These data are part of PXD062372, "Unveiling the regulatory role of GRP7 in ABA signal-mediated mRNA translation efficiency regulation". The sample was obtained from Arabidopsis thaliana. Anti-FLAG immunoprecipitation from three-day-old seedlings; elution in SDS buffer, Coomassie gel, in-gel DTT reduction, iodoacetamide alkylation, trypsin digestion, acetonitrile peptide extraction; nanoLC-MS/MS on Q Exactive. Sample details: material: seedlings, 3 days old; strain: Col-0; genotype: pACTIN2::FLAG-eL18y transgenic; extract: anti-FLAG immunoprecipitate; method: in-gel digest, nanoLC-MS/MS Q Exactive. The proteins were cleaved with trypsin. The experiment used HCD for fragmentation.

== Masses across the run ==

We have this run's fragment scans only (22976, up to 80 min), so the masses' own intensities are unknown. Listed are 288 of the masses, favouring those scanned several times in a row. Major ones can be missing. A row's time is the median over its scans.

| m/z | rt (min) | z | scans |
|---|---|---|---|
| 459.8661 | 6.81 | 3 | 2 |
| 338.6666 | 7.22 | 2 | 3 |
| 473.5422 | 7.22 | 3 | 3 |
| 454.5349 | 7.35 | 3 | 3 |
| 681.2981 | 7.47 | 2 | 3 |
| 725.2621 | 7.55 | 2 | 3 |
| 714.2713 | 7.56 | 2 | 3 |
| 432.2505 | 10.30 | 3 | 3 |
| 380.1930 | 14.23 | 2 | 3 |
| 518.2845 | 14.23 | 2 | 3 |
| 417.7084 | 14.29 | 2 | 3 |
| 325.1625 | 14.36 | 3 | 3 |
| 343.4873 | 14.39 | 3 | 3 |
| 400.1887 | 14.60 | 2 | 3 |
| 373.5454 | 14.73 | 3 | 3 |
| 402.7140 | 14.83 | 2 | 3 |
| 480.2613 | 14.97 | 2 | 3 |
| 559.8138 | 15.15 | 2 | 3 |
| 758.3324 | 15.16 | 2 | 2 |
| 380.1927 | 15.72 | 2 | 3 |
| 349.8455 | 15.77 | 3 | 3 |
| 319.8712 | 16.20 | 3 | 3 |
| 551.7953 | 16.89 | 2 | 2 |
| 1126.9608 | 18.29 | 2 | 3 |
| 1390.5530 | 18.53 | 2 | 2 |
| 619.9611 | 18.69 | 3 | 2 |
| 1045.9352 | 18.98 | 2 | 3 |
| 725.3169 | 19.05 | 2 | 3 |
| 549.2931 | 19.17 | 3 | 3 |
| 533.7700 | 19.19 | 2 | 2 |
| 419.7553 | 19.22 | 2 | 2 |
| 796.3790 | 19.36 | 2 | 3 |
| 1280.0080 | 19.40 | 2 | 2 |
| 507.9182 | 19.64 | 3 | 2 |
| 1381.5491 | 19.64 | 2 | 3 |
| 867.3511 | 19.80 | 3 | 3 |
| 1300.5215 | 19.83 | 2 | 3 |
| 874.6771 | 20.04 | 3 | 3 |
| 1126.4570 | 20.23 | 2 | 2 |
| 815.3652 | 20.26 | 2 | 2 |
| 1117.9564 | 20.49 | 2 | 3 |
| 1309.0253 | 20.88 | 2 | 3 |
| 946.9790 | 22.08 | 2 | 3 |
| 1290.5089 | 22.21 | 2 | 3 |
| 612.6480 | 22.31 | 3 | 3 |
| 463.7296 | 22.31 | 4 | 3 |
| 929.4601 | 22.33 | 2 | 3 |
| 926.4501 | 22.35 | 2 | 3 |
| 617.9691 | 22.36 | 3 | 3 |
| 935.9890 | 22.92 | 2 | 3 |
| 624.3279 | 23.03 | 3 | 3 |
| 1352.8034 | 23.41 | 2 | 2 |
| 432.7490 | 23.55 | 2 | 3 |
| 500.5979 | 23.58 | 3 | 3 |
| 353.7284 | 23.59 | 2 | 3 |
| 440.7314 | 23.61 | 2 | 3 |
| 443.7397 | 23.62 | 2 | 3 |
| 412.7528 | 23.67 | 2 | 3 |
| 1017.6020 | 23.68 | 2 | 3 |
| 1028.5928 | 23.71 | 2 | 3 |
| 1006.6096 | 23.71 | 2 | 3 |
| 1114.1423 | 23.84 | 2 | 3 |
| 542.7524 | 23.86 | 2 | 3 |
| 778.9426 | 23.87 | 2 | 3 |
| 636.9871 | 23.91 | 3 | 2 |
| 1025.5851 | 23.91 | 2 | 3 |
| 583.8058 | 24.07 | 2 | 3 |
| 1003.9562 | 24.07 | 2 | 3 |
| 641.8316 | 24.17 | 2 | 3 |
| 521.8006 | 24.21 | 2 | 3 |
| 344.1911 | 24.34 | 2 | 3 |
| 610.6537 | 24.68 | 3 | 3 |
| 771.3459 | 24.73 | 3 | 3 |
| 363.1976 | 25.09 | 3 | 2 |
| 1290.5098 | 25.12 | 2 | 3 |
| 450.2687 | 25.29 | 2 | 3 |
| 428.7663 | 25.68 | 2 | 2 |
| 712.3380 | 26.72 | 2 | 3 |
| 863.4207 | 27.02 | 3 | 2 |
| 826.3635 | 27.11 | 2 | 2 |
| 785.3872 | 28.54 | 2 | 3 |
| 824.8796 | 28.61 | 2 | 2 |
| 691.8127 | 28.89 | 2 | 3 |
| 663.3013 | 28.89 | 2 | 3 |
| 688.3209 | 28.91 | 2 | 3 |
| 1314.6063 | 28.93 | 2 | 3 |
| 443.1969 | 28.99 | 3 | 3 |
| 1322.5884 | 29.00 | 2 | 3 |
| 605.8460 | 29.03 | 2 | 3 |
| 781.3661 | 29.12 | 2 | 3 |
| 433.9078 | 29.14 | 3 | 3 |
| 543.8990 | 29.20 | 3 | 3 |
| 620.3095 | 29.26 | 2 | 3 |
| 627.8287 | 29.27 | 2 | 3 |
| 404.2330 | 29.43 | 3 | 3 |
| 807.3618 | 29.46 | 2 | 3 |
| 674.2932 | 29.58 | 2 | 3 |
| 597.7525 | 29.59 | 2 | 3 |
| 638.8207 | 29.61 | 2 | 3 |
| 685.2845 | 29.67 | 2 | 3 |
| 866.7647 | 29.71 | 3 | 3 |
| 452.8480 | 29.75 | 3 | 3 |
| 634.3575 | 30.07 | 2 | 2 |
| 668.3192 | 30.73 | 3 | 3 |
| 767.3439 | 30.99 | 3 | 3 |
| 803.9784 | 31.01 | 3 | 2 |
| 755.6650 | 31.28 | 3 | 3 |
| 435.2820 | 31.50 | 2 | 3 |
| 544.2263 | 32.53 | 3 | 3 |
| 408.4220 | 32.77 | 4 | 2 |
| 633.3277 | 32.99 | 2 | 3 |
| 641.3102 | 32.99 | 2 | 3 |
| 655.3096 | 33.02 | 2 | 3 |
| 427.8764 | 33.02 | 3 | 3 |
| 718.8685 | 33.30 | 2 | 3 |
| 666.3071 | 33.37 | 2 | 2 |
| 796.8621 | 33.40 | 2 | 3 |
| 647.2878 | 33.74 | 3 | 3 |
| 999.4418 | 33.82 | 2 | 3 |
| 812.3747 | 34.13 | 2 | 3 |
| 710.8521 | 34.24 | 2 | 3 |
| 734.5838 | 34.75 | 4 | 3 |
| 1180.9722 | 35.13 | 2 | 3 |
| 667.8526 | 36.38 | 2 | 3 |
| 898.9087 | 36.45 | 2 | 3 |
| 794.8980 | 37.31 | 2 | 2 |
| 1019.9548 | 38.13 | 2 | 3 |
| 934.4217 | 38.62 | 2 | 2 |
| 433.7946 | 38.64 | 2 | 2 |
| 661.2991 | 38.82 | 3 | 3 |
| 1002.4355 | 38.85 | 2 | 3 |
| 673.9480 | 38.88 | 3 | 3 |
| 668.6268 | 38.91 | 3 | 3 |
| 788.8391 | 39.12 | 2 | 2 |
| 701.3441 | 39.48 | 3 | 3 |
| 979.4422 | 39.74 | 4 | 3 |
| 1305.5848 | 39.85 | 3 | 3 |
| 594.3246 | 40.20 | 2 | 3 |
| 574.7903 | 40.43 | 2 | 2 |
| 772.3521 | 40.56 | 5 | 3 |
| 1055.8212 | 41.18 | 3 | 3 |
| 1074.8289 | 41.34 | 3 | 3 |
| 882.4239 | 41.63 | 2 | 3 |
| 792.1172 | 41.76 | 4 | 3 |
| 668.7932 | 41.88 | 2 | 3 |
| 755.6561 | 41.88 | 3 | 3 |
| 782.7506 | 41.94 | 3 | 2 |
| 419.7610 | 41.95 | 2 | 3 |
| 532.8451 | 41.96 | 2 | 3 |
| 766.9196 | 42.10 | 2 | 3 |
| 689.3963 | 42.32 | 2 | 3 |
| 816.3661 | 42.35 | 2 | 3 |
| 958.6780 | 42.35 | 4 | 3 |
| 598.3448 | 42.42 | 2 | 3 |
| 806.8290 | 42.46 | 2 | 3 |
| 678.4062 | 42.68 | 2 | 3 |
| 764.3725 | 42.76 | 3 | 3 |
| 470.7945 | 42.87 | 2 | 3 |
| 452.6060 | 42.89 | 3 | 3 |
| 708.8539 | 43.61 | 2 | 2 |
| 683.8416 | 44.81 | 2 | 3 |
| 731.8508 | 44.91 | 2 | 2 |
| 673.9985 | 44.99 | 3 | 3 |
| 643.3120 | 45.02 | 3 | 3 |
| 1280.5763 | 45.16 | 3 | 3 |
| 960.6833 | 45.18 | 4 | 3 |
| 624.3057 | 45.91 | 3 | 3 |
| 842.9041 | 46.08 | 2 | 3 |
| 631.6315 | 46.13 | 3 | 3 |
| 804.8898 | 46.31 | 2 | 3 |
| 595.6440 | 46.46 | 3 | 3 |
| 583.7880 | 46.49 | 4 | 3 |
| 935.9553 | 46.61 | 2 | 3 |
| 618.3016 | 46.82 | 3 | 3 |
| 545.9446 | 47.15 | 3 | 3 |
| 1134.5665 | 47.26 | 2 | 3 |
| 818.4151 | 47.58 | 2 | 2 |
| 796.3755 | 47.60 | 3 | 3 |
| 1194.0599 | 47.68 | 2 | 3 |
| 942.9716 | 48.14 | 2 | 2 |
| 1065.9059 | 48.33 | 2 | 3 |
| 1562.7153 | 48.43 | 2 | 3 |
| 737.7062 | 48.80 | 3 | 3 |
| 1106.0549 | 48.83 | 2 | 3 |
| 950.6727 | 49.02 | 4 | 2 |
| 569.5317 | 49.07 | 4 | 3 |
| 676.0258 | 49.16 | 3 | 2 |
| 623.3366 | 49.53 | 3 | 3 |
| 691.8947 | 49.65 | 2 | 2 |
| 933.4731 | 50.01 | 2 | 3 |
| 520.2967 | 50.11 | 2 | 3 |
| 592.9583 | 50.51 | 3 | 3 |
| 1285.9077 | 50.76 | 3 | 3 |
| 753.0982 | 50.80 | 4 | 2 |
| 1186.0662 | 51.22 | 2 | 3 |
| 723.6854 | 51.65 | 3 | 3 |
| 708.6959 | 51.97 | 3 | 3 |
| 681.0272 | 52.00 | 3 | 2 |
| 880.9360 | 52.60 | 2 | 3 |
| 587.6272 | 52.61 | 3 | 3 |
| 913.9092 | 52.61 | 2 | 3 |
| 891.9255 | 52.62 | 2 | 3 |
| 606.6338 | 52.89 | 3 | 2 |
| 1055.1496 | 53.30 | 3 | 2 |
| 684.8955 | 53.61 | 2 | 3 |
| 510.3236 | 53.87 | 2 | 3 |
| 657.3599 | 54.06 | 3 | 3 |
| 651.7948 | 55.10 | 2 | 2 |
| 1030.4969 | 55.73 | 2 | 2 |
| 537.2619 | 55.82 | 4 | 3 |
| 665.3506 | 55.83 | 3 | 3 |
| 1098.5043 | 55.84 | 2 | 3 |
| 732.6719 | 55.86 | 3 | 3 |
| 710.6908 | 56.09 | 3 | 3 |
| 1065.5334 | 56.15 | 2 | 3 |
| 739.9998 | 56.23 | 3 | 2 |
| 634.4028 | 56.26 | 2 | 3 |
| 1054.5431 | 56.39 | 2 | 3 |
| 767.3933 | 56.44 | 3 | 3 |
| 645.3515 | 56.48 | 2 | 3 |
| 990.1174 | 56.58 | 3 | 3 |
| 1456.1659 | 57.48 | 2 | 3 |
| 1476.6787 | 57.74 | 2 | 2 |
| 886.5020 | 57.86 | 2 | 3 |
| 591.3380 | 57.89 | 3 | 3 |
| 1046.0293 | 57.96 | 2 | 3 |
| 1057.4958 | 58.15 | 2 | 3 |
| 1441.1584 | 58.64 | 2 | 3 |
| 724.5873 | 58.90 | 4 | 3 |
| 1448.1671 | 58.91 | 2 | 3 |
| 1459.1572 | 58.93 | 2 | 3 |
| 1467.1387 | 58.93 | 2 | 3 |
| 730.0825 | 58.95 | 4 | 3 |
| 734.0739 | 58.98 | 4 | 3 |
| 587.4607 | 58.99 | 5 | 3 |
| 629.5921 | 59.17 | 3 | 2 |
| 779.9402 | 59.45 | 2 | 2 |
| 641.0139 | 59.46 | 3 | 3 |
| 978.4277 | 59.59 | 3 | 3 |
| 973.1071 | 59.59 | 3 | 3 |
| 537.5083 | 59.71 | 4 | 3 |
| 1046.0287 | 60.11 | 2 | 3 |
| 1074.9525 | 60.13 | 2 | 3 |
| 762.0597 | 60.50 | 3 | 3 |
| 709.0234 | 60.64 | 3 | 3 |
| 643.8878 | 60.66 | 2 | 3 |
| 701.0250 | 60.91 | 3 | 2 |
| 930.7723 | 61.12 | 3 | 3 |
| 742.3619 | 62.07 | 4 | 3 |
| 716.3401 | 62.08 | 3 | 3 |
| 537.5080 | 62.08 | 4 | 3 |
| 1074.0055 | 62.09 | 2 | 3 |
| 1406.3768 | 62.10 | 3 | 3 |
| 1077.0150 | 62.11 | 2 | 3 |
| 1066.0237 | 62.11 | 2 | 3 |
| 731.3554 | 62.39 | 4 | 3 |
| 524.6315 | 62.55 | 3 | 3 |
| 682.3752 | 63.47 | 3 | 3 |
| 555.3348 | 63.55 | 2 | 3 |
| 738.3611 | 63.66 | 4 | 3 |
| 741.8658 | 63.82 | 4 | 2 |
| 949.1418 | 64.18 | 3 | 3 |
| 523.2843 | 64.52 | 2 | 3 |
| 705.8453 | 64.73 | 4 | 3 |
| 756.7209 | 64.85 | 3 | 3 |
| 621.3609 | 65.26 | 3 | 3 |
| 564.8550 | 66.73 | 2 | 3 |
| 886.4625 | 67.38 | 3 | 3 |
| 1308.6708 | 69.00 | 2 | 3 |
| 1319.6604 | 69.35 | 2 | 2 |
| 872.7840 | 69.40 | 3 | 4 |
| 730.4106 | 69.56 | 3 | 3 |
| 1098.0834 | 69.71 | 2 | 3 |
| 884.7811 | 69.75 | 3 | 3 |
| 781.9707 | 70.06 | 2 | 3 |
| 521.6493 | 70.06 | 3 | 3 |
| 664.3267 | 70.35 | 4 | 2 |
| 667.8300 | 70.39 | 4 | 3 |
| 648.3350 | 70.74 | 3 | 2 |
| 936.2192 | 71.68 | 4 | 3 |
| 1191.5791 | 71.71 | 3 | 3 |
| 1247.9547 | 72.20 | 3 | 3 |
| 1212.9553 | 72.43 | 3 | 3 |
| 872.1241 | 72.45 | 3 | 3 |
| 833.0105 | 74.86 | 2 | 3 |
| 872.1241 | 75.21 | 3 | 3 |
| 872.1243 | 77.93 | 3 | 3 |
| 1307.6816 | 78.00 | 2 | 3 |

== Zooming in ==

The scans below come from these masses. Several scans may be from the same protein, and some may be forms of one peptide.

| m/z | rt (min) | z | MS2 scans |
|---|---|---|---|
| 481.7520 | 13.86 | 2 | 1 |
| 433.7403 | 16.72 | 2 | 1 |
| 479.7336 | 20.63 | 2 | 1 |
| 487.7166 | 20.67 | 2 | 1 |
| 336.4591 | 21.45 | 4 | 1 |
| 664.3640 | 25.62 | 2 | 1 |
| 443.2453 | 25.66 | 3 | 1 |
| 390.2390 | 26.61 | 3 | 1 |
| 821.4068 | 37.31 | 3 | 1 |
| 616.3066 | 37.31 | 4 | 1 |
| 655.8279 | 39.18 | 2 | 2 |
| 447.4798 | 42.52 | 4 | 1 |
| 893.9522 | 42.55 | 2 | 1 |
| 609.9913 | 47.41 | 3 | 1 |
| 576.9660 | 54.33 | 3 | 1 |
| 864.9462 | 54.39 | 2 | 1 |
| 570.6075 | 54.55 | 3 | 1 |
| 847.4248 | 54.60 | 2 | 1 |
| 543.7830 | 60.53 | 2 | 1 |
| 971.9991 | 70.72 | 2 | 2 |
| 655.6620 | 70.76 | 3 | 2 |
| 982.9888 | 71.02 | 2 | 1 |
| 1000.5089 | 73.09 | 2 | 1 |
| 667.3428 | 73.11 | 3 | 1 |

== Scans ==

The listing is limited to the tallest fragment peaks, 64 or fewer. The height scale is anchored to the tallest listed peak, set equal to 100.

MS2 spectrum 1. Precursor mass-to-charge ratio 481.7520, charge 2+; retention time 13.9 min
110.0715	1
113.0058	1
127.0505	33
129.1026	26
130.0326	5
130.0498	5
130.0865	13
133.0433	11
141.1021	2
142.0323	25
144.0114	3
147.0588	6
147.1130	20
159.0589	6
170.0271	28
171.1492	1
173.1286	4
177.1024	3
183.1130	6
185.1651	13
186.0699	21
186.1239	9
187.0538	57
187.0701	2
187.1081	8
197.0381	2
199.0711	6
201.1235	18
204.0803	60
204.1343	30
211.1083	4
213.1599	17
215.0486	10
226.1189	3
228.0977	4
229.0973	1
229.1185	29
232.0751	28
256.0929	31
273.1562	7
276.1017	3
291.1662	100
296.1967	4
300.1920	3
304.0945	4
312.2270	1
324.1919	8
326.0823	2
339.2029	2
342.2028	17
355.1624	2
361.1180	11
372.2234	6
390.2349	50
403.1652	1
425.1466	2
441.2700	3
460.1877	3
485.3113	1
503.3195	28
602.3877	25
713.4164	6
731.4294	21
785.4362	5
What each peak is: y1-H2O = 129.1026, y1-NH3 = 130.0865, y1 = 147.1130, internal-VI-CO = 185.1651, y2-H2O = 186.1239, y2-NH3 = 187.1081, internal-EV-CO = 201.1235, a2 = 204.0803, y2 = 204.1343, internal-EV-H2O = 211.1083, internal-VI = 213.1599, internal-EV = 229.1185, b2 = 232.0751, y3-H2O = 273.1562, internal-C(pam)E-CO = 276.1017, y3 = 291.1662, internal-IVS = 300.1920, internal-C(pam)E = 304.0945, internal-VIV = 312.2270, internal-EVI-H2O = 324.1919, internal-EVI = 342.2028, b3 = 361.1180, y4-H2O = 372.2234, y4 = 390.2349, internal-C(pam)EV = 403.1652, internal-EVIV = 441.2700, b4 = 460.1877, y5-H2O = 485.3113, y5 = 503.3195, y6 = 602.3877, y7-H2O = 713.4164, y7 = 731.4294
Best match: GC(pam)EVIVSGK
Conf.: favoured, 75%

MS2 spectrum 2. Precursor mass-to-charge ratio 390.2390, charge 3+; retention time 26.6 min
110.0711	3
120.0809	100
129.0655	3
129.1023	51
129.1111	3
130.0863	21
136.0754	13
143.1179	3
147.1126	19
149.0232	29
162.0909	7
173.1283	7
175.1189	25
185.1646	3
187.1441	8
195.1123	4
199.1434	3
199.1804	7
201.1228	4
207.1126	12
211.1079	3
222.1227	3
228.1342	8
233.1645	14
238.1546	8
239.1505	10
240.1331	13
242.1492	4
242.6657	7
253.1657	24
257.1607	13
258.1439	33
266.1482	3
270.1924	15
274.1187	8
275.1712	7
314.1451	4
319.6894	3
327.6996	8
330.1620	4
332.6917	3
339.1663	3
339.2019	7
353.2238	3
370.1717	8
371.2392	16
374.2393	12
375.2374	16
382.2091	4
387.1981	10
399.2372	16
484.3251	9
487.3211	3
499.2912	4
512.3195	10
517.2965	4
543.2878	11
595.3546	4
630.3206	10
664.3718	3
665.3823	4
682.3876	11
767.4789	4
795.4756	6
What each peak is: y1-H2O = 129.1023, y1-NH3 = 130.0863, y1 = 147.1126, b2-NH3 = 253.1657, y2-H2O = 257.1607, y2-NH3 = 258.1439, b2 = 270.1924, y2 = 275.1712, b6-H2O²⁺ = 332.6917, a3 = 371.2392, y3 = 374.2393, b3-NH3 = 382.2091, b3 = 399.2372, a4 = 484.3251, y4 = 487.3211, b4 = 512.3195, b5 = 595.3546, b6-H2O = 664.3718, b6 = 682.3876, a7 = 767.4789, b7 = 795.4756
Best match: IRELT(-h2o)SLVQK
Conf.: favoured, 70%
Runners-up: IRELTS(-h2o)LVQK, outside chance, 20%
The site of the modification is ambiguous.

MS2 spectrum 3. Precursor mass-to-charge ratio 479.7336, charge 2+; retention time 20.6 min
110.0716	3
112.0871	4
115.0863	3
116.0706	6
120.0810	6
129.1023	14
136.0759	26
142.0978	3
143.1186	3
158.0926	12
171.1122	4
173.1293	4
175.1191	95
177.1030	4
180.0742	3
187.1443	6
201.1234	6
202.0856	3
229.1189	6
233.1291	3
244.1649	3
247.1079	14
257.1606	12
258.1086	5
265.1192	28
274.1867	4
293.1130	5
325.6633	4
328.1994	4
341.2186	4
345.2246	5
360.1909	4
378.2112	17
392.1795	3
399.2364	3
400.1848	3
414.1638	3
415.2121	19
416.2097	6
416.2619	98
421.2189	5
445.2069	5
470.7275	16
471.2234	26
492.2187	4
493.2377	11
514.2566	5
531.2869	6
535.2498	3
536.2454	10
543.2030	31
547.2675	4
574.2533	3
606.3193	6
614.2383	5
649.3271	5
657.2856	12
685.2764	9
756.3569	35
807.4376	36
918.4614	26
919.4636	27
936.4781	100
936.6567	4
What each peak is: imm R-NH3 = 112.0871, imm Y = 136.0759, internal-AV-CO = 143.1186, y1-NH3 = 158.0926, internal-AV = 171.1122, y1 = 175.1191, internal-ID-CO = 201.1234, internal-ID = 229.1189, y2-NH3 = 257.1606, internal-DAA = 258.1086, y2 = 274.1867, y3-NH3 = 328.1994, y3 = 345.2246, internal-YID = 392.1795, y4-NH3 = 399.2364, a3 = 400.1848, y4 = 416.2619, p-H2O²⁺ = 470.7275, p-NH3²⁺ = 471.2234, y5-NH3 = 514.2566, y5 = 531.2869, b4 = 543.2030, b5 = 614.2383, a6 = 657.2856, b6 = 685.2764, y7 = 807.4376
Best match: EYIDAAVR, carrying a sodium ion in place of a proton (+21.982 Da) at an undetermined site
Conf.: probable, 85%

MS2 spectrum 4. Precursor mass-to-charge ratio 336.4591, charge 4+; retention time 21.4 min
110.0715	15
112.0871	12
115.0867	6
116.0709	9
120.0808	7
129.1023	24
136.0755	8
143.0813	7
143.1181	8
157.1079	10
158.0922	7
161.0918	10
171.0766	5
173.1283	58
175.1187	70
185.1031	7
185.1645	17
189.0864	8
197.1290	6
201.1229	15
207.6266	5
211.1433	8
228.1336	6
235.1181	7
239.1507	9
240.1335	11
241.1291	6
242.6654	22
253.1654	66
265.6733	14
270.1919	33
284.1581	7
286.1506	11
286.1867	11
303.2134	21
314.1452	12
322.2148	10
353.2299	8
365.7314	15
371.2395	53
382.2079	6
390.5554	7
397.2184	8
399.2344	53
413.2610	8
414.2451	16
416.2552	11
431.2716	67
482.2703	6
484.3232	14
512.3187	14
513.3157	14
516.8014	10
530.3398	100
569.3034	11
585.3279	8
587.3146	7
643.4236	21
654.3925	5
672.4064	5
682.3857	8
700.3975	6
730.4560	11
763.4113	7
What each peak is: imm R-NH3 = 112.0871, y1-H2O = 157.1079, y1-NH3 = 158.0922, internal-TS-CO = 161.0918, internal-TS-H2O = 171.0766, internal-SL-CO = 173.1283, y1 = 175.1187, internal-TS = 189.0864, internal-SL = 201.1229, y3-NH3²⁺ = 207.6266, internal-VQ = 228.1336, b2-NH3 = 253.1654, y4²⁺ = 265.6733, b2 = 270.1919, internal-RE = 286.1506, y2-NH3 = 286.1867, y2 = 303.2134, y5²⁺ = 322.2148, y6²⁺ = 365.7314, a3 = 371.2395, b3-NH3 = 382.2079, b3 = 399.2344, y3-H2O = 413.2610, y3-NH3 = 414.2451, y7²⁺ = 416.2552, y3 = 431.2716, a4 = 484.3232, b4 = 512.3187, y4-NH3 = 513.3157, y4 = 530.3398, y5 = 643.4236, a6 = 672.4064, b6-H2O = 682.3857, b6 = 700.3975, y6 = 730.4560
Best match: IRELTSLVQKR
Conf.: secure, 99%

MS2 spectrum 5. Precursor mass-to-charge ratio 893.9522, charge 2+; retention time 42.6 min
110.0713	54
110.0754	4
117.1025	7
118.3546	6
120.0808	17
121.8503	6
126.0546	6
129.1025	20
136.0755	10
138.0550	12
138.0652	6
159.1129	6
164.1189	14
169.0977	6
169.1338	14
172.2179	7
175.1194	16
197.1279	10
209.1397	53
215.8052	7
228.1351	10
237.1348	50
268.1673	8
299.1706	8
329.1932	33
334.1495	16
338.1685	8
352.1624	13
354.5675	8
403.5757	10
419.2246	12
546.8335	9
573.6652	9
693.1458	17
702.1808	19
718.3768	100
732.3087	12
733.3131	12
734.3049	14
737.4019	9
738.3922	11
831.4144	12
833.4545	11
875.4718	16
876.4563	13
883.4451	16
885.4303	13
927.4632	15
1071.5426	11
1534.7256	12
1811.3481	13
What each peak is: imm H = 110.0713, imm F = 120.0808, y1 = 175.1194, a2 = 209.1397, b2 = 237.1348, y3 = 329.1932, b3-H2O = 334.1495, b3 = 352.1624, y14²⁺ = 718.3768, y11-NH3 = 1071.5426
Best match: HVDFSLTSPFGGGRPGR
Conf.: probable, 90%

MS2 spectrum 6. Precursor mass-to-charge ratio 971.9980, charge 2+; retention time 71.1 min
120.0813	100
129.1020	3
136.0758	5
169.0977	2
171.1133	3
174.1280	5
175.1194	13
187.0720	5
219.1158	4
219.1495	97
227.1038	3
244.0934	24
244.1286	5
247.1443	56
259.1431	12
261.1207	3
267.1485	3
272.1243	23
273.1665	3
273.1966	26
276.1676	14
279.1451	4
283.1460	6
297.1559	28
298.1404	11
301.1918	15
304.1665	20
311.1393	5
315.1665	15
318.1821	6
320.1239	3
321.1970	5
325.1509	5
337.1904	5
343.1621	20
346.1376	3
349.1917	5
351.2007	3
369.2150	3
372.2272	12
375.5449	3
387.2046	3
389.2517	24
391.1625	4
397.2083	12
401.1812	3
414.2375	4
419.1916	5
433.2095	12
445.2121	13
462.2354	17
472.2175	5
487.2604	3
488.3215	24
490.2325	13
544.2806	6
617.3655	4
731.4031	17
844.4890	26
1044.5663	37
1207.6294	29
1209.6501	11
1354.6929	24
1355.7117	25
What each peak is: imm F = 120.0813, imm Y = 136.0758, internal-VA = 171.1133, y1 = 175.1194, internal-AD = 187.0720, a2 = 219.1495, internal-NE = 244.0934, b2 = 247.1443, y2-NH3 = 259.1431, internal-DGV = 272.1243, y2 = 276.1676, internal-FY-CO = 283.1460, internal-GVF = 304.1665, internal-FY = 311.1393, b3 = 318.1821, internal-NEV-H2O = 325.1509, internal-NEV = 343.1621, y3-NH3 = 372.2272, y3 = 389.2517, internal-DGVF = 419.1916, b4 = 433.2095, a5 = 462.2354, b5-H2O = 472.2175, y4 = 488.3215, b5 = 490.2325, y5 = 617.3655, y6 = 731.4031, y7 = 844.4890, y9 = 1044.5663, y10 = 1207.6294, y11 = 1354.6929
Best match: FVADGVFYAELNEVLTR
Conf.: secure, 99%

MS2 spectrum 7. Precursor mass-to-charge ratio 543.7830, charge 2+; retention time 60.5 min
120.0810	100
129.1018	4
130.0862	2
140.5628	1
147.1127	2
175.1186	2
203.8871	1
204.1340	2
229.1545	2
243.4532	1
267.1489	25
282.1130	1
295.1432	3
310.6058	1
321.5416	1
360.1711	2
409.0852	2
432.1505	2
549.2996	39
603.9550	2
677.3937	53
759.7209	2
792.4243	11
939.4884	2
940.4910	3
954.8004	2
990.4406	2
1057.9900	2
What each peak is: imm F = 120.0810, y1-H2O = 129.1018, y1-NH3 = 130.0862, y1 = 147.1127, y2 = 204.1340, a2 = 267.1489, b2 = 295.1432, b3 = 432.1505, y8 = 792.4243, y9 = 939.4884, y9 isotope = 940.4910
Best match: FFDPLGLAGK with a sodium ion in place of a proton (+21.982 Da) (unlocalised)
Conf.: favoured, 75%

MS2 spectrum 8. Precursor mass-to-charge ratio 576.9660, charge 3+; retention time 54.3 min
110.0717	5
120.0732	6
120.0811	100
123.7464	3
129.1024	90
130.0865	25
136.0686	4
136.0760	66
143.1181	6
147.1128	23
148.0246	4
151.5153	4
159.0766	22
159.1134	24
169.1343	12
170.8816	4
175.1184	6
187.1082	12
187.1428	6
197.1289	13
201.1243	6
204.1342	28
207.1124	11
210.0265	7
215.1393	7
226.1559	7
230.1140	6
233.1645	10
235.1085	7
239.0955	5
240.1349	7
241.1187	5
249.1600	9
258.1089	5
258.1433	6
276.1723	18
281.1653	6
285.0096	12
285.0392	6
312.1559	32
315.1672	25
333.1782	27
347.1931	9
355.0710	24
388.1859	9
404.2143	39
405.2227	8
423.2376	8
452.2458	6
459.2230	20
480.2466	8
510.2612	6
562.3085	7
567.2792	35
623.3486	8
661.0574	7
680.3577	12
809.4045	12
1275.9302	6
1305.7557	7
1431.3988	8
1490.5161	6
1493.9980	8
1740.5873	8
What each peak is: imm F = 120.0811, y1-H2O = 129.1024, y1-NH3 = 130.0865, imm Y = 136.0760, y1 = 147.1128, internal-SV-CO = 159.1134, internal-PV-CO = 169.1343, internal-SV = 187.1082, internal-PV = 197.1289, internal-YA-CO = 207.1124, internal-AE(cam)-CO = 230.1140, internal-YA = 235.1085, internal-AE(cam) = 258.1089, b2 = 276.1723, internal-PVD = 312.1559, y2-H2O = 315.1672, y2 = 333.1782, y3 = 404.2143, b3-H2O = 405.2227, b3 = 423.2376, internal-FPVD = 459.2230, y4 = 567.2792, y5 = 680.3577, y6 = 809.4045
Best match: FKFPVDSVELYAE(cam)K
Conf.: favoured, 75%

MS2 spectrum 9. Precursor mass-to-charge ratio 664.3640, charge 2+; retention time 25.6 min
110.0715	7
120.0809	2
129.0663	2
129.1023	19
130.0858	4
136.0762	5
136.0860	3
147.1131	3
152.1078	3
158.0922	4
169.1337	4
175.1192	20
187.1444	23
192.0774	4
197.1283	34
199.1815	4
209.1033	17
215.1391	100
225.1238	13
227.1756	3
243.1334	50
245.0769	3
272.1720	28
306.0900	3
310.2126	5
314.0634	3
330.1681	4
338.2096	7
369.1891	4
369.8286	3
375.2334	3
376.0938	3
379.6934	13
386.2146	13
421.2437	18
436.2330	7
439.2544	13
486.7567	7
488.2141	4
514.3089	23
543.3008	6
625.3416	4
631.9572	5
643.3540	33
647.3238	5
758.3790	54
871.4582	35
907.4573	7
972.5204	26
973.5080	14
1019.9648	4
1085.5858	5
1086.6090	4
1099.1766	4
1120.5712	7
What each peak is: y1-NH3 = 158.0922, y1 = 175.1192, internal-LL-CO = 199.1815, a2 = 215.1391, b2-H2O = 225.1238, internal-LL = 227.1756, b2 = 243.1334, internal-DE = 245.0769, y2 = 272.1720, internal-TLD = 330.1681, b3-H2O = 338.2096, y3-NH3 = 369.1891, y6²⁺ = 379.6934, y3 = 386.2146, y7²⁺ = 436.2330, b4-H2O = 439.2544, y8²⁺ = 486.7567, y4 = 514.3089, y9²⁺ = 543.3008, y5-H2O = 625.3416, y5 = 643.3540, y6 = 758.3790, y7 = 871.4582, y8 = 972.5204, y9 = 1085.5858
Best match: ELLTLDEKNPR
Conf.: secure, 99%

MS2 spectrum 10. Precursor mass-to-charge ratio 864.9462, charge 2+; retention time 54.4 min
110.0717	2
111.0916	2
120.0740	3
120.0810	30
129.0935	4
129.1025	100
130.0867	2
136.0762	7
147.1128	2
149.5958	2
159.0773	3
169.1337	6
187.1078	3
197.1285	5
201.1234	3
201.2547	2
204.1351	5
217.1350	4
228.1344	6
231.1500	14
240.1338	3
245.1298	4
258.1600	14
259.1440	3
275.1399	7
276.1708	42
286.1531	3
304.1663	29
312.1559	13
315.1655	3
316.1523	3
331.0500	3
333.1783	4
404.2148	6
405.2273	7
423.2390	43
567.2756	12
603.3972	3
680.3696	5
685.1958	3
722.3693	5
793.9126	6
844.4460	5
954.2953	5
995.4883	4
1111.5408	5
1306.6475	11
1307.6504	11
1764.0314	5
What each peak is: imm F = 120.0810, y1-H2O = 129.1025, y1-NH3 = 130.0867, imm Y = 136.0762, y1 = 147.1128, internal-PV-CO = 169.1337, internal-SV = 187.1078, internal-PV = 197.1285, internal-FP-CO = 217.1350, internal-FP = 245.1298, b2-H2O = 258.1600, b2-NH3 = 259.1440, b2 = 276.1708, internal-PVD = 312.1559, y2-H2O = 315.1655, y2-NH3 = 316.1523, y2 = 333.1783, y3 = 404.2148, b3-H2O = 405.2273, b3 = 423.2390, y4 = 567.2756, y5 = 680.3696, y8 = 995.4883, y11 = 1306.6475, b11-H2O = 1307.6504
Best match: FKFPVDSVELYAE(cam)K
Conf.: favoured, 75%

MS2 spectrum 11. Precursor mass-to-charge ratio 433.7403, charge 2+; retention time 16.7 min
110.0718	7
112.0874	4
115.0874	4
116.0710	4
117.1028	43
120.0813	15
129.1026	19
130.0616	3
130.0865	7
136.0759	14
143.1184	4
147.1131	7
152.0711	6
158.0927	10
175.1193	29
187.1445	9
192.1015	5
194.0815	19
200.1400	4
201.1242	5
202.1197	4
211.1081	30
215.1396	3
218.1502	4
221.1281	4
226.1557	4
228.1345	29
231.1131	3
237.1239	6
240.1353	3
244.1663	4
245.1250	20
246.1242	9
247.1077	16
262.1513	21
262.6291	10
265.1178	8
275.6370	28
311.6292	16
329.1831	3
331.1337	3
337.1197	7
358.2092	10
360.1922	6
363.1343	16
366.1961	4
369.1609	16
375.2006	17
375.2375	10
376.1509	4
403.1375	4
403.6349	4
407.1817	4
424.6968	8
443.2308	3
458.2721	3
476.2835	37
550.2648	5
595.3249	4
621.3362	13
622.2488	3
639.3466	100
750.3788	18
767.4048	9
What each peak is: imm R-NH3 = 112.0874, imm Y = 136.0759, y1-NH3 = 158.0927, y1 = 175.1193, internal-TL-CO = 187.1445, a2 = 200.1400, internal-LS = 201.1242, b2-NH3 = 211.1081, internal-TL = 215.1396, b2 = 228.1345, internal-YT-CO = 237.1239, y2-NH3 = 245.1250, internal-YT-H2O = 247.1077, y2 = 262.1513, internal-YT = 265.1178, y3-NH3 = 358.2092, y6-H2O²⁺ = 375.2006, y3 = 375.2375, y4-H2O = 458.2721, y4 = 476.2835, y5-H2O = 621.3362, y5 = 639.3466, y6-NH3 = 750.3788, y6 = 767.4048
Best match: VQYTLSR
Conf.: secure, 99%

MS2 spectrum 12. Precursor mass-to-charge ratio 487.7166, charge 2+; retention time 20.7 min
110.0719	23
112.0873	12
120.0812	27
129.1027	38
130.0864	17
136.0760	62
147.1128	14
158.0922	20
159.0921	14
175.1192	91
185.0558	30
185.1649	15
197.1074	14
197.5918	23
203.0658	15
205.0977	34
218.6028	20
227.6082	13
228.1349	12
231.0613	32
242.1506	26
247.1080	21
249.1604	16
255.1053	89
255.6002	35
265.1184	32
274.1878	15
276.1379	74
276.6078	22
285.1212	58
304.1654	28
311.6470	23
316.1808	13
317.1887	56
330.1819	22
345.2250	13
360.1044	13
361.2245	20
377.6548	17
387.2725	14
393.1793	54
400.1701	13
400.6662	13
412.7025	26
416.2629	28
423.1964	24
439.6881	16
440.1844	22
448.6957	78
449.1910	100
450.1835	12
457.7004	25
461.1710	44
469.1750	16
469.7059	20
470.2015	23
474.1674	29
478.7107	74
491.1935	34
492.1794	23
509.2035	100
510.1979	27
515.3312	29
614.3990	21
Against scan 3, the neutral mass is about 15.97 Da heavier. Recurring here: scan 3's y1, y2, y3 and y4.
What each peak is: imm R-NH3 = 112.0873, imm Y = 136.0760, y1-NH3 = 158.0922, y1 = 175.1192, internal-AAV = 242.1506, a2 = 265.1184, y2 = 274.1878, y5-NH3²⁺ = 276.6078, y5²⁺ = 285.1212, y3 = 345.2250, y4 = 416.2629, y7²⁺ = 423.1964, p-H2O²⁺ = 478.7107
Best match: EYIDAAVR + a calcium ion in place of two protons (+37.947 Da) (site open)
Conf.: probable, 90%

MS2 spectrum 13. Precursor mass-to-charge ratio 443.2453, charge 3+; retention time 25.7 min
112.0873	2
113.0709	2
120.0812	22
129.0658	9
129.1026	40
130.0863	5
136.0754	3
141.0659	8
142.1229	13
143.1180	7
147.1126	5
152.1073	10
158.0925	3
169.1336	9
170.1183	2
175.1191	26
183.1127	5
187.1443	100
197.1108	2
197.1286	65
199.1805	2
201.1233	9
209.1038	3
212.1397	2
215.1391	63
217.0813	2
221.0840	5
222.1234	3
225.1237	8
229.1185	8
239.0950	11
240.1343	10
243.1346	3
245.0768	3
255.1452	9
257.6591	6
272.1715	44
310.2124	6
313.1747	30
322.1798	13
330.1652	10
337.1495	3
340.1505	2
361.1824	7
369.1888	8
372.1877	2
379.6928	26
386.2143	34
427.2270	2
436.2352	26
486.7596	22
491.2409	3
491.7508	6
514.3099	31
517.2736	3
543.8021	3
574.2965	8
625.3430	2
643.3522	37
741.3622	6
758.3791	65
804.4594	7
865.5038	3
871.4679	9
The same neutral mass as scan 9, at another charge and at about the same time. Recurring here: scan 9's y3, y4, y5, y6, y6²⁺, y7, y7²⁺ and y8²⁺.
What each peak is: imm R-NH3 = 112.0873, y1-NH3 = 158.0925, y1 = 175.1191, internal-LD-CO = 201.1233, a2 = 215.1391, internal-DE-CO = 217.0813, b2-H2O = 225.1237, internal-LD = 229.1185, b2 = 243.1346, internal-DE = 245.0768, y2-NH3 = 255.1452, y4²⁺ = 257.6591, y2 = 272.1715, y5-H2O²⁺ = 313.1747, y5²⁺ = 322.1798, internal-TLD = 330.1652, y3-NH3 = 369.1888, internal-EKN = 372.1877, y6²⁺ = 379.6928, y3 = 386.2143, y7-H2O²⁺ = 427.2270, y7²⁺ = 436.2352, y8²⁺ = 486.7596, y4 = 514.3099, y5-H2O = 625.3430, y5 = 643.3522, y6 = 758.3791, y7 = 871.4679
Best match: ELLTLDEKNPR
Conf.: secure, 99%

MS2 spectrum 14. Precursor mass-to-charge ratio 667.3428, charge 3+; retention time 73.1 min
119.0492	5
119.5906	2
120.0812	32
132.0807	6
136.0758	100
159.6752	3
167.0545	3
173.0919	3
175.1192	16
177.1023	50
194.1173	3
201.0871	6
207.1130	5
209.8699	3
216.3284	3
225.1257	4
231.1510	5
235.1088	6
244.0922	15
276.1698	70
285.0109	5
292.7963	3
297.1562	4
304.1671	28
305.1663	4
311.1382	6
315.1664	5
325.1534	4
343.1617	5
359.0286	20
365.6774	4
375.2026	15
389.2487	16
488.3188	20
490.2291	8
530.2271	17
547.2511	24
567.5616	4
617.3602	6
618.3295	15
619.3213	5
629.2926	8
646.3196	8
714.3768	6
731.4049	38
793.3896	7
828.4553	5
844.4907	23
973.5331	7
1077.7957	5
Compared with scan 6, this peptide measures about 57.03 Da heavier. The peaks in common include that scan's y1, y2, y3, y4, y5, y6 and y7. Shifted by that mass: scan 6's b2 to 304.1671, b3 to 375.2026, b4 to 490.2291, b5 to 547.2511.
What each peak is: imm F = 120.0812, imm Y = 136.0758, internal-AE-CO = 173.0919, y1 = 175.1192, a1 = 177.1023, internal-AE = 201.0871, internal-YA-CO = 207.1130, internal-YA = 235.1088, internal-NE = 244.0922, y2 = 276.1698, b2 = 304.1671, internal-FY = 311.1382, internal-NEV-H2O = 325.1534, internal-NEV = 343.1617, b3 = 375.2026, y3 = 389.2487, y4 = 488.3188, b4 = 490.2291, b5 = 547.2511, y5 = 617.3602, b6 = 646.3196, y6-NH3 = 714.3768, y6 = 731.4049, b7 = 793.3896, y7 = 844.4907, y8 = 973.5331
Best match: (cam)-FVADGVFYAELNEVLTR
Conf.: favoured, 75%

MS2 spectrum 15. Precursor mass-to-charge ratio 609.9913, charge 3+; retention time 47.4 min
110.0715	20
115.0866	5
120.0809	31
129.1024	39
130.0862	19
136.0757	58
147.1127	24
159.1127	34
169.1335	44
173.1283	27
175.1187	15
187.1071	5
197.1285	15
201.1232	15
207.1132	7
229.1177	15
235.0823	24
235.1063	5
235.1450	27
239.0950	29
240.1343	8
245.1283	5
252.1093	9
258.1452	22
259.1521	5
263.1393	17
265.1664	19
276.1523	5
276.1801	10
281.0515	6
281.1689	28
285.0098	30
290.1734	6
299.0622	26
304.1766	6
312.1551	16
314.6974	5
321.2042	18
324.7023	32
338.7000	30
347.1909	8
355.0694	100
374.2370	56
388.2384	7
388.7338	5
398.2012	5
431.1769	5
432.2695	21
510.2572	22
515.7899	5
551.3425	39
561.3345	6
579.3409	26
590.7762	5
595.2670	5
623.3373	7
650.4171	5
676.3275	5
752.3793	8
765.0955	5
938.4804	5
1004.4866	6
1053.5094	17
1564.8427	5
What each peak is: imm F = 120.0809, y1-H2O = 129.1024, y1-NH3 = 130.0862, imm Y = 136.0757, y1 = 147.1127, y2-H2O = 258.1452, y2 = 276.1523, a2 = 276.1801, b4-H2O²⁺ = 281.1689, b4²⁺ = 290.1734, b2 = 304.1766, internal-PVD = 312.1551, b5²⁺ = 338.7000, y3 = 347.1909, b6²⁺ = 388.2384, internal-DSVE = 431.1769, b3 = 432.2695, y4 = 510.2572, a4 = 551.3425, b4-H2O = 561.3345, b4 = 579.3409, y5 = 623.3373, y6 = 752.3793, y8 = 938.4804, y9 = 1053.5094
Best match: RFKFPVDSVELYAEK
Conf.: secure, 99%

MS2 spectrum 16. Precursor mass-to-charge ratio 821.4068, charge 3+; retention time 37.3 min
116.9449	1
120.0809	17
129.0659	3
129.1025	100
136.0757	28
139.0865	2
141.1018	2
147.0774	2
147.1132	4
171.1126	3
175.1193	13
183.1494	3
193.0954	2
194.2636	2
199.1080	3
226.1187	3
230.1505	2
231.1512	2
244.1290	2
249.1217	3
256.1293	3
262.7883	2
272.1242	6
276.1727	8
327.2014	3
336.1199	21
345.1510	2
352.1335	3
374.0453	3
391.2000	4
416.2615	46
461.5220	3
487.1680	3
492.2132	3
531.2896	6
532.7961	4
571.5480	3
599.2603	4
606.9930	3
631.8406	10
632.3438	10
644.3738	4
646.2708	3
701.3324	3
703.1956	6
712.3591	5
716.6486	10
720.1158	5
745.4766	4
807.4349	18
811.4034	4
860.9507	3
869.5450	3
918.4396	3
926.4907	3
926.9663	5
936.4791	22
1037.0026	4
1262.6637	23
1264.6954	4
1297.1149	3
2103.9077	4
Against scan 3, the neutral mass is about 1503.75 Da heavier. Shared peaks include scan 3's y1, y4, y5 and y7.
What each peak is: imm F = 120.0809, imm Y = 136.0757, internal-AV = 171.1126, y1 = 175.1193, internal-PT = 199.1080, internal-QP = 226.1187, internal-TK = 230.1505, internal-KD = 244.1290, b2 = 276.1727, internal-PTK = 327.2014, internal-DGY = 336.1199, internal-GYM = 352.1335, b3 = 391.2000, y4 = 416.2615, y5 = 531.2896, y9²⁺ = 532.7961, y11²⁺ = 631.8406, y11²⁺ isotope = 632.3438, y6 = 644.3738, y7 = 807.4349, y15²⁺ = 811.4034, y16²⁺ = 860.9507, y8 = 936.4791, y11 = 1262.6637
Best match: FKDGYMVSSGQPTKEYIDAAVR
Conf.: secure, 99%

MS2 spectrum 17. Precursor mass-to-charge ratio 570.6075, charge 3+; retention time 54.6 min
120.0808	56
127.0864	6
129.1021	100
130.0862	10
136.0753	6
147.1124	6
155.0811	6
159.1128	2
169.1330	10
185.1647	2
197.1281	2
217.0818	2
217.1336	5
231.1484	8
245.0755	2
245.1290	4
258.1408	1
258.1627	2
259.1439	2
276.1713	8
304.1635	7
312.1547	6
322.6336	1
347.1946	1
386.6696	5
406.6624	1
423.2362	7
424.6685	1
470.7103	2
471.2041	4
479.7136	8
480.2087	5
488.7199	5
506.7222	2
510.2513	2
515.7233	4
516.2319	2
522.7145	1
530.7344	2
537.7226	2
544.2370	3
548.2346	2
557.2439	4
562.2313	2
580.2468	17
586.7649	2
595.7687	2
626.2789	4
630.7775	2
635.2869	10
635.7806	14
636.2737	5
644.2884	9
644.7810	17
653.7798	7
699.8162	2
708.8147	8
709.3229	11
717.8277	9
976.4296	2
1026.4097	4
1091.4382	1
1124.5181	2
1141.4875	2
Against scan 15, the neutral mass is about 118.15 Da lighter. Shared peaks include that scan's y1, y3 and y4.
What each peak is: imm F = 120.0808, y1-H2O = 129.1021, y1-NH3 = 130.0862, imm Y = 136.0753, y1 = 147.1124, internal-PV-CO = 169.1330, internal-PV = 197.1281, internal-FP-CO = 217.1336, internal-FP = 245.1290, y2-H2O = 258.1408, b2-H2O = 258.1627, b2-NH3 = 259.1439, b2 = 276.1713, internal-PVD = 312.1547, y3 = 347.1946, y6-H2O²⁺ = 386.6696, b3 = 423.2362, y8-H2O²⁺ = 479.7136, y8-NH3²⁺ = 480.2087, y8²⁺ = 488.7199, y4 = 510.2513, y9-NH3²⁺ = 537.7226, b9²⁺ = 544.2370, y10-H2O²⁺ = 586.7649, y10²⁺ = 595.7687, y11-H2O²⁺ = 635.2869, y11-NH3²⁺ = 635.7806, y11²⁺ = 644.2884, y12-H2O²⁺ = 708.8147, b12-NH3²⁺ = 709.3229, b12²⁺ = 717.8277, y8 = 976.4296, y9 = 1091.4382
Best match: FKFPVDSVELYAEK, carrying a calcium ion in place of two protons (+37.947 Da) at an undetermined site
Conf.: probable, 90%

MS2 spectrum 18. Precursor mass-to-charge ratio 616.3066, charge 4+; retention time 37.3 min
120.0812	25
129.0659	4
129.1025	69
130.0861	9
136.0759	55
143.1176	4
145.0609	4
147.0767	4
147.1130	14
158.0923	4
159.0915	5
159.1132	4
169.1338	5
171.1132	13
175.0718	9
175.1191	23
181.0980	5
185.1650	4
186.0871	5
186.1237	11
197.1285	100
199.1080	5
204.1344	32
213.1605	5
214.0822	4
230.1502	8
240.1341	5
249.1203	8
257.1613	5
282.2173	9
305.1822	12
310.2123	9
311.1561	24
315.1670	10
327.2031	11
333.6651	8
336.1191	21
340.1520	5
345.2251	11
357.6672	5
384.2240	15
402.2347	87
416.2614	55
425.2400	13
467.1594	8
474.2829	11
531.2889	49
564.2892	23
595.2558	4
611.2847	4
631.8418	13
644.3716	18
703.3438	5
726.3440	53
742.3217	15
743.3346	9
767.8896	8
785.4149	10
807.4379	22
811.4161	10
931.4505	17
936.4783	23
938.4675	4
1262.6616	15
The same neutral mass as scan 16, at another charge and at about the same time. The peaks in common include that scan's y4, y5, y6, y7, y8, y11, y11²⁺ and y15²⁺.
What each peak is: imm F = 120.0812, imm Y = 136.0759, y1-NH3 = 158.0923, y1 = 175.1191, y2-NH3 = 257.1613, internal-PTK = 327.2031, internal-DGY = 336.1191, y3 = 345.2251, y4 = 416.2614, internal-DGYM = 467.1594, y5 = 531.2889, b5 = 611.2847, y11²⁺ = 631.8418, y6 = 644.3716, b6 = 742.3217, y14²⁺ = 767.8896, y7 = 807.4379, y15²⁺ = 811.4161, y8 = 936.4783, y11 = 1262.6616
Best match: FKDGYMVSSGQPTKEYIDAAVR
Conf.: secure, 99%

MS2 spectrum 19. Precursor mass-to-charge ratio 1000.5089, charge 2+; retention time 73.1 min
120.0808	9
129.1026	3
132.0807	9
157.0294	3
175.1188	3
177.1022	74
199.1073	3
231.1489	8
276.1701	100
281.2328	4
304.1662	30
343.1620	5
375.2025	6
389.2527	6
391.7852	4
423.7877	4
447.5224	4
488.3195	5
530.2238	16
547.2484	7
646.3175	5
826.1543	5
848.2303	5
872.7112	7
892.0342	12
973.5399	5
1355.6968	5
Compared with scan 6, the neutral mass is about 57.02 Da heavier. Recurring here: scan 6's y1, y2, y3 and y4. Shifted by that mass: scan 6's b2 to 304.1662, b3 to 375.2025, b5 to 547.2484.
What each peak is: imm F = 120.0808, y1 = 175.1188, a1 = 177.1022, y2 = 276.1701, b2 = 304.1662, internal-NEV = 343.1620, b3 = 375.2025, y3 = 389.2527, y4 = 488.3195, b5 = 547.2484, b6 = 646.3175, y8 = 973.5399
Best match: (cam)-FVADGVFYAELNEVLTR
Conf.: favoured, 70%

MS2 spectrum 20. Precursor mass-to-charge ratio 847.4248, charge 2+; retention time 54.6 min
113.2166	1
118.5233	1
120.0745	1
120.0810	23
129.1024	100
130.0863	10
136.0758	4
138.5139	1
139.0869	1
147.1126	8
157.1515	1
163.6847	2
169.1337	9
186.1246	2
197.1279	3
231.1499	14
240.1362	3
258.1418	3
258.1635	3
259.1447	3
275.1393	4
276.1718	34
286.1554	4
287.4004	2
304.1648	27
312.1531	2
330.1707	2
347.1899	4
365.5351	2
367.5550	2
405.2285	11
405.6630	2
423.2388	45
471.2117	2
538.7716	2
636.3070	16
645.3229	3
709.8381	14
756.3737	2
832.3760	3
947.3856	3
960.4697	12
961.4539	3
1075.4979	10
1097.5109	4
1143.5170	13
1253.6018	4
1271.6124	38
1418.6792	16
Against scan 17, the neutral mass is about 15.97 Da lighter. Shared peaks include that scan's b2, b3, y1 and y3. Shifted by that mass, divided by the ion's charge: scan 17's b12²⁺ to 709.8381, y8 to 960.4697, y11²⁺ to 636.3070.
What each peak is: imm F = 120.0810, y1-H2O = 129.1024, y1-NH3 = 130.0863, imm Y = 136.0758, y1 = 147.1126, internal-PV-CO = 169.1337, internal-PV = 197.1279, y2-H2O = 258.1418, b2-H2O = 258.1635, b2-NH3 = 259.1447, b2 = 276.1718, internal-PVD = 312.1531, y3-NH3 = 330.1707, y3 = 347.1899, b3-H2O = 405.2285, b3 = 423.2388, y11²⁺ = 636.3070, b12²⁺ = 709.8381, y8 = 960.4697, y9 = 1075.4979, y11-H2O = 1253.6018, y11 = 1271.6124, b12 = 1418.6792
Best match: FKFPVDSVELYAEK with a sodium ion in place of a proton (+21.982 Da) (unlocalised)
Conf.: probable, 90%

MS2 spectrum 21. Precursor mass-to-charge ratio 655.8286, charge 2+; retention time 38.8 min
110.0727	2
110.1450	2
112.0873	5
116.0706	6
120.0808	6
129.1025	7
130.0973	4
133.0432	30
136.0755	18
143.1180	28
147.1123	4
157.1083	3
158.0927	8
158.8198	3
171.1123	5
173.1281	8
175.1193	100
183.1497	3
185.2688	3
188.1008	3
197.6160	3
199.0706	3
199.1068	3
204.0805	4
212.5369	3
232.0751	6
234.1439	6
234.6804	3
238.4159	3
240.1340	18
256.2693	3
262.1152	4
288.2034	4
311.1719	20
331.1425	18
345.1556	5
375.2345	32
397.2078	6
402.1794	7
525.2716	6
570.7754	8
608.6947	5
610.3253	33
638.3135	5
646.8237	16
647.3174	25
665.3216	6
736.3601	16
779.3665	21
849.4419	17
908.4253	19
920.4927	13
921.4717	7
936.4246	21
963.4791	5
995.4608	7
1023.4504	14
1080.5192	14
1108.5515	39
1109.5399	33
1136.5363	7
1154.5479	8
What each peak is: imm R-NH3 = 112.0873, imm C(cam) = 133.0432, a2 = 143.1180, y1-H2O = 157.1083, y1-NH3 = 158.0927, b2 = 171.1123, y1 = 175.1193, internal-C(cam)A-CO = 204.0805, internal-C(cam)A = 232.0751, y2 = 288.2034, b3 = 331.1425, internal-LC(cam)A = 345.1556, y3 = 375.2345, b4 = 402.1794, y10²⁺ = 570.7754, p-H2O²⁺ = 646.8237, p-NH3²⁺ = 647.3174, y7-NH3 = 779.3665, a9 = 908.4253, b9 = 936.4246, y9-NH3 = 963.4791, a10 = 995.4608, b10 = 1023.4504, b11 = 1136.5363
Best match: GLC(cam)AIAQAESLR plus a sodium ion in place of a proton (+21.982 Da), site not determined
Conf.: probable, 90%

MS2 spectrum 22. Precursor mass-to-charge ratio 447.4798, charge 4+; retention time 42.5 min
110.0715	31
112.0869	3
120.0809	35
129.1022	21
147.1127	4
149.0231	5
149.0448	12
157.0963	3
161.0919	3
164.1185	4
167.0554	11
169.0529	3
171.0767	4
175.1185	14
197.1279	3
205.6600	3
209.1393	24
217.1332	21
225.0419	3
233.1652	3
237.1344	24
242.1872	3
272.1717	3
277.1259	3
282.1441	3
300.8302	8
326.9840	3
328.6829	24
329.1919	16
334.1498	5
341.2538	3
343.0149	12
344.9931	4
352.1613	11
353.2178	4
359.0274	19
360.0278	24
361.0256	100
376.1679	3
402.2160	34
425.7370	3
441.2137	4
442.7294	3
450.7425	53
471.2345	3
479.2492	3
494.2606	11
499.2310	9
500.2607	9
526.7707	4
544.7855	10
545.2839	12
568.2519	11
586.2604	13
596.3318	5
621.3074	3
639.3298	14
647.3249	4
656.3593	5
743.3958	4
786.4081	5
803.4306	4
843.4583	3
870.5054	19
The same neutral mass as scan 5, in a different charge state and at about the same time. The peaks in common include that scan's b2, b3, y1 and y3.
What each peak is: imm H = 110.0715, imm R-NH3 = 112.0869, imm F = 120.0809, y1 = 175.1185, a2 = 209.1393, b2 = 237.1344, y9³⁺ = 300.8302, y7²⁺ = 328.6829, y3 = 329.1919, b3-H2O = 334.1498, b3 = 352.1613, y8²⁺ = 402.2160, y9²⁺ = 450.7425, a4 = 471.2345, y14³⁺ = 479.2492, y10²⁺ = 494.2606, b4 = 499.2310, y11²⁺ = 544.7855, y11²⁺ isotope = 545.2839, b5-H2O = 568.2519, b5 = 586.2604, y7-NH3 = 639.3298, y7 = 656.3593, y8-NH3 = 786.4081, y8 = 803.4306
Best match: HVDFSLTSPFGGGRPGR
Conf.: secure, 99%

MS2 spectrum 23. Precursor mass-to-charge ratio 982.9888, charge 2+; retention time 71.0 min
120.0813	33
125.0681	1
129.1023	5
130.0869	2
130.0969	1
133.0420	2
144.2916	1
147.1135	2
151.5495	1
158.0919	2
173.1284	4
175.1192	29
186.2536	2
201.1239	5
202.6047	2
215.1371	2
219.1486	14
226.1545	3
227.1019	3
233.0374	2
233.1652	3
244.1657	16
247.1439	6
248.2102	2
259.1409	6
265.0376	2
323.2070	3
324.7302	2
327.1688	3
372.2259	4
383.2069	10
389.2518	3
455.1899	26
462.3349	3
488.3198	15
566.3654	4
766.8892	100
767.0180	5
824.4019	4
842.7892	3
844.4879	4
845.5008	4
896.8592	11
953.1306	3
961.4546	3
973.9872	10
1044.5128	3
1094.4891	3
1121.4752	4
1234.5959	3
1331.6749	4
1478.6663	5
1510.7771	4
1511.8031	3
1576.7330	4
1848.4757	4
Against scan 6, this peptide measures about 21.98 Da heavier. The peaks in common include scan 6's b2, y1, y3, y4 and y7. Moved by the same mass: scan 6's b4 to 455.1899.
What each peak is: imm F = 120.0813, y1-NH3 = 158.0919, y1 = 175.1192, internal-LT = 215.1371, a2 = 219.1486, b2 = 247.1439, y2-NH3 = 259.1409, y3-NH3 = 372.2259, y3 = 389.2518, b4 = 455.1899, y4 = 488.3198, y14²⁺ = 824.4019, y7 = 844.4879, p-H2O²⁺ = 973.9872, y13 = 1510.7771, b14 = 1576.7330
Best match: FVADGVFYAELNEVLTR and a sodium ion in place of a proton (+21.982 Da), position not fixed by the fragments
Conf.: probable, 90%

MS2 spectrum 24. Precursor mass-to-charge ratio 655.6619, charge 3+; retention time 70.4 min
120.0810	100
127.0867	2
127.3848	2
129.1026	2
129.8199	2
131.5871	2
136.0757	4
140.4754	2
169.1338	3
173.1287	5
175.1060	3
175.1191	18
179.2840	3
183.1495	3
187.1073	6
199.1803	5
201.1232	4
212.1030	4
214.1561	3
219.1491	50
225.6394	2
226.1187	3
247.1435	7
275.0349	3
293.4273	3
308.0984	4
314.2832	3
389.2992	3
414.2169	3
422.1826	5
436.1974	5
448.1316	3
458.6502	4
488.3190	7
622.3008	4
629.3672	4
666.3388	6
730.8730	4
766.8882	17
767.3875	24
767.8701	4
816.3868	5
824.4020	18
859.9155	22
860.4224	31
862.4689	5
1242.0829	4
What each peak is: no assignments
Best match: unknown

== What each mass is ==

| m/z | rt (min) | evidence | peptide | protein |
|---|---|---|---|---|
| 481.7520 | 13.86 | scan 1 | GC(pam)EVIVSGK (uncertain) | RPS3A (or a close relative), if the peptide is right |
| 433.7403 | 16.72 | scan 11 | VQYTLSR | RPS9C |
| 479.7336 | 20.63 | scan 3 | EYIDAAVR with a sodium ion in place of a proton (+21.982 Da) (unlocalised) | RPS3A (or a close relative) |
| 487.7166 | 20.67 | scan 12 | EYIDAAVR and a calcium ion in place of two protons (+37.947 Da), position not fixed by the fragments | RPS3A (or a close relative) |
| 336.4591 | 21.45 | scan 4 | IRELTSLVQKR | RPS3A (or a close relative) |
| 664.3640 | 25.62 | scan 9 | ELLTLDEKNPR | RPS9C |
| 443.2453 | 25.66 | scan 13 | ELLTLDEKNPR | RPS9C |
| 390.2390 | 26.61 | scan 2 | IRELT(-h2o)SLVQK (site uncertain) | RPS3A (or a close relative) |
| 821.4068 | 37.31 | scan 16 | FKDGYMVSSGQPTKEYIDAAVR | RPS3A (or a close relative) |
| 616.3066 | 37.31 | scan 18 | FKDGYMVSSGQPTKEYIDAAVR | RPS3A (or a close relative) |
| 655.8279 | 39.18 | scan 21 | GLC(cam)AIAQAESLR and a sodium ion in place of a proton (+21.982 Da), position not fixed by the fragments | RPS3A (or a close relative) |
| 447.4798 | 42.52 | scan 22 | HVDFSLTSPFGGGRPGR | RPS9C |
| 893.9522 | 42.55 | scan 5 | HVDFSLTSPFGGGRPGR | RPS9C |
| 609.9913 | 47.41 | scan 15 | RFKFPVDSVELYAEK | RPS3A (or a close relative) |
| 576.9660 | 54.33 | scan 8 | FKFPVDSVELYAE(cam)K (uncertain) | RPS3A (or a close relative), if the peptide is right |
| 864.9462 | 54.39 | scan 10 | FKFPVDSVELYAE(cam)K (uncertain) | RPS3A (or a close relative), if the peptide is right |
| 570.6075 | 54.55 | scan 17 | FKFPVDSVELYAEK plus a calcium ion in place of two protons (+37.947 Da), site not determined | RPS3A (or a close relative) |
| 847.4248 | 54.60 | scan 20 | FKFPVDSVELYAEK + a sodium ion in place of a proton (+21.982 Da) (site open) | RPS3A (or a close relative) |
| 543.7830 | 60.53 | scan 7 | FFDPLGLAGK plus a sodium ion in place of a proton (+21.982 Da), site not determined (uncertain) | Chlorophyll a-b binding protein, chloroplastic (A0A654EA44), if the peptide is right |
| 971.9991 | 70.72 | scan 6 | FVADGVFYAELNEVLTR | RPS3A (or a close relative) |
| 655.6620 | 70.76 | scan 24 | unknown | - |
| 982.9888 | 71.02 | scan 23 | FVADGVFYAELNEVLTR and a sodium ion in place of a proton (+21.982 Da), position not fixed by the fragments | RPS3A (or a close relative) |
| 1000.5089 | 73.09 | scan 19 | (cam)-FVADGVFYAELNEVLTR (uncertain) | RPS3A (or a close relative), if the peptide is right |
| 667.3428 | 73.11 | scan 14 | (cam)-FVADGVFYAELNEVLTR (uncertain) | RPS3A (or a close relative), if the peptide is right |

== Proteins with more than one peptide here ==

- Scans 2, 3, 4, 6, 12, 15, 16, 17, 18, 20, 21 and 23: 8 peptides of Small ribosomal subunit protein uS3z (RPS3A, Q9SIP7). These scans cover residues 11-27, 66-90, 95-106 and 152-173 of its 250 residues. Each could also come from a close relative. Scans 1, 8, 10, 14 and 19 may belong here too.
- Scans 5, 9, 11, 13 and 22: 3 peptides of Small ribosomal subunit protein uS4y (RPS9C, Q9FLF0). These scans cover residues 47-53, 60-70 and 157-173 of its 197 residues.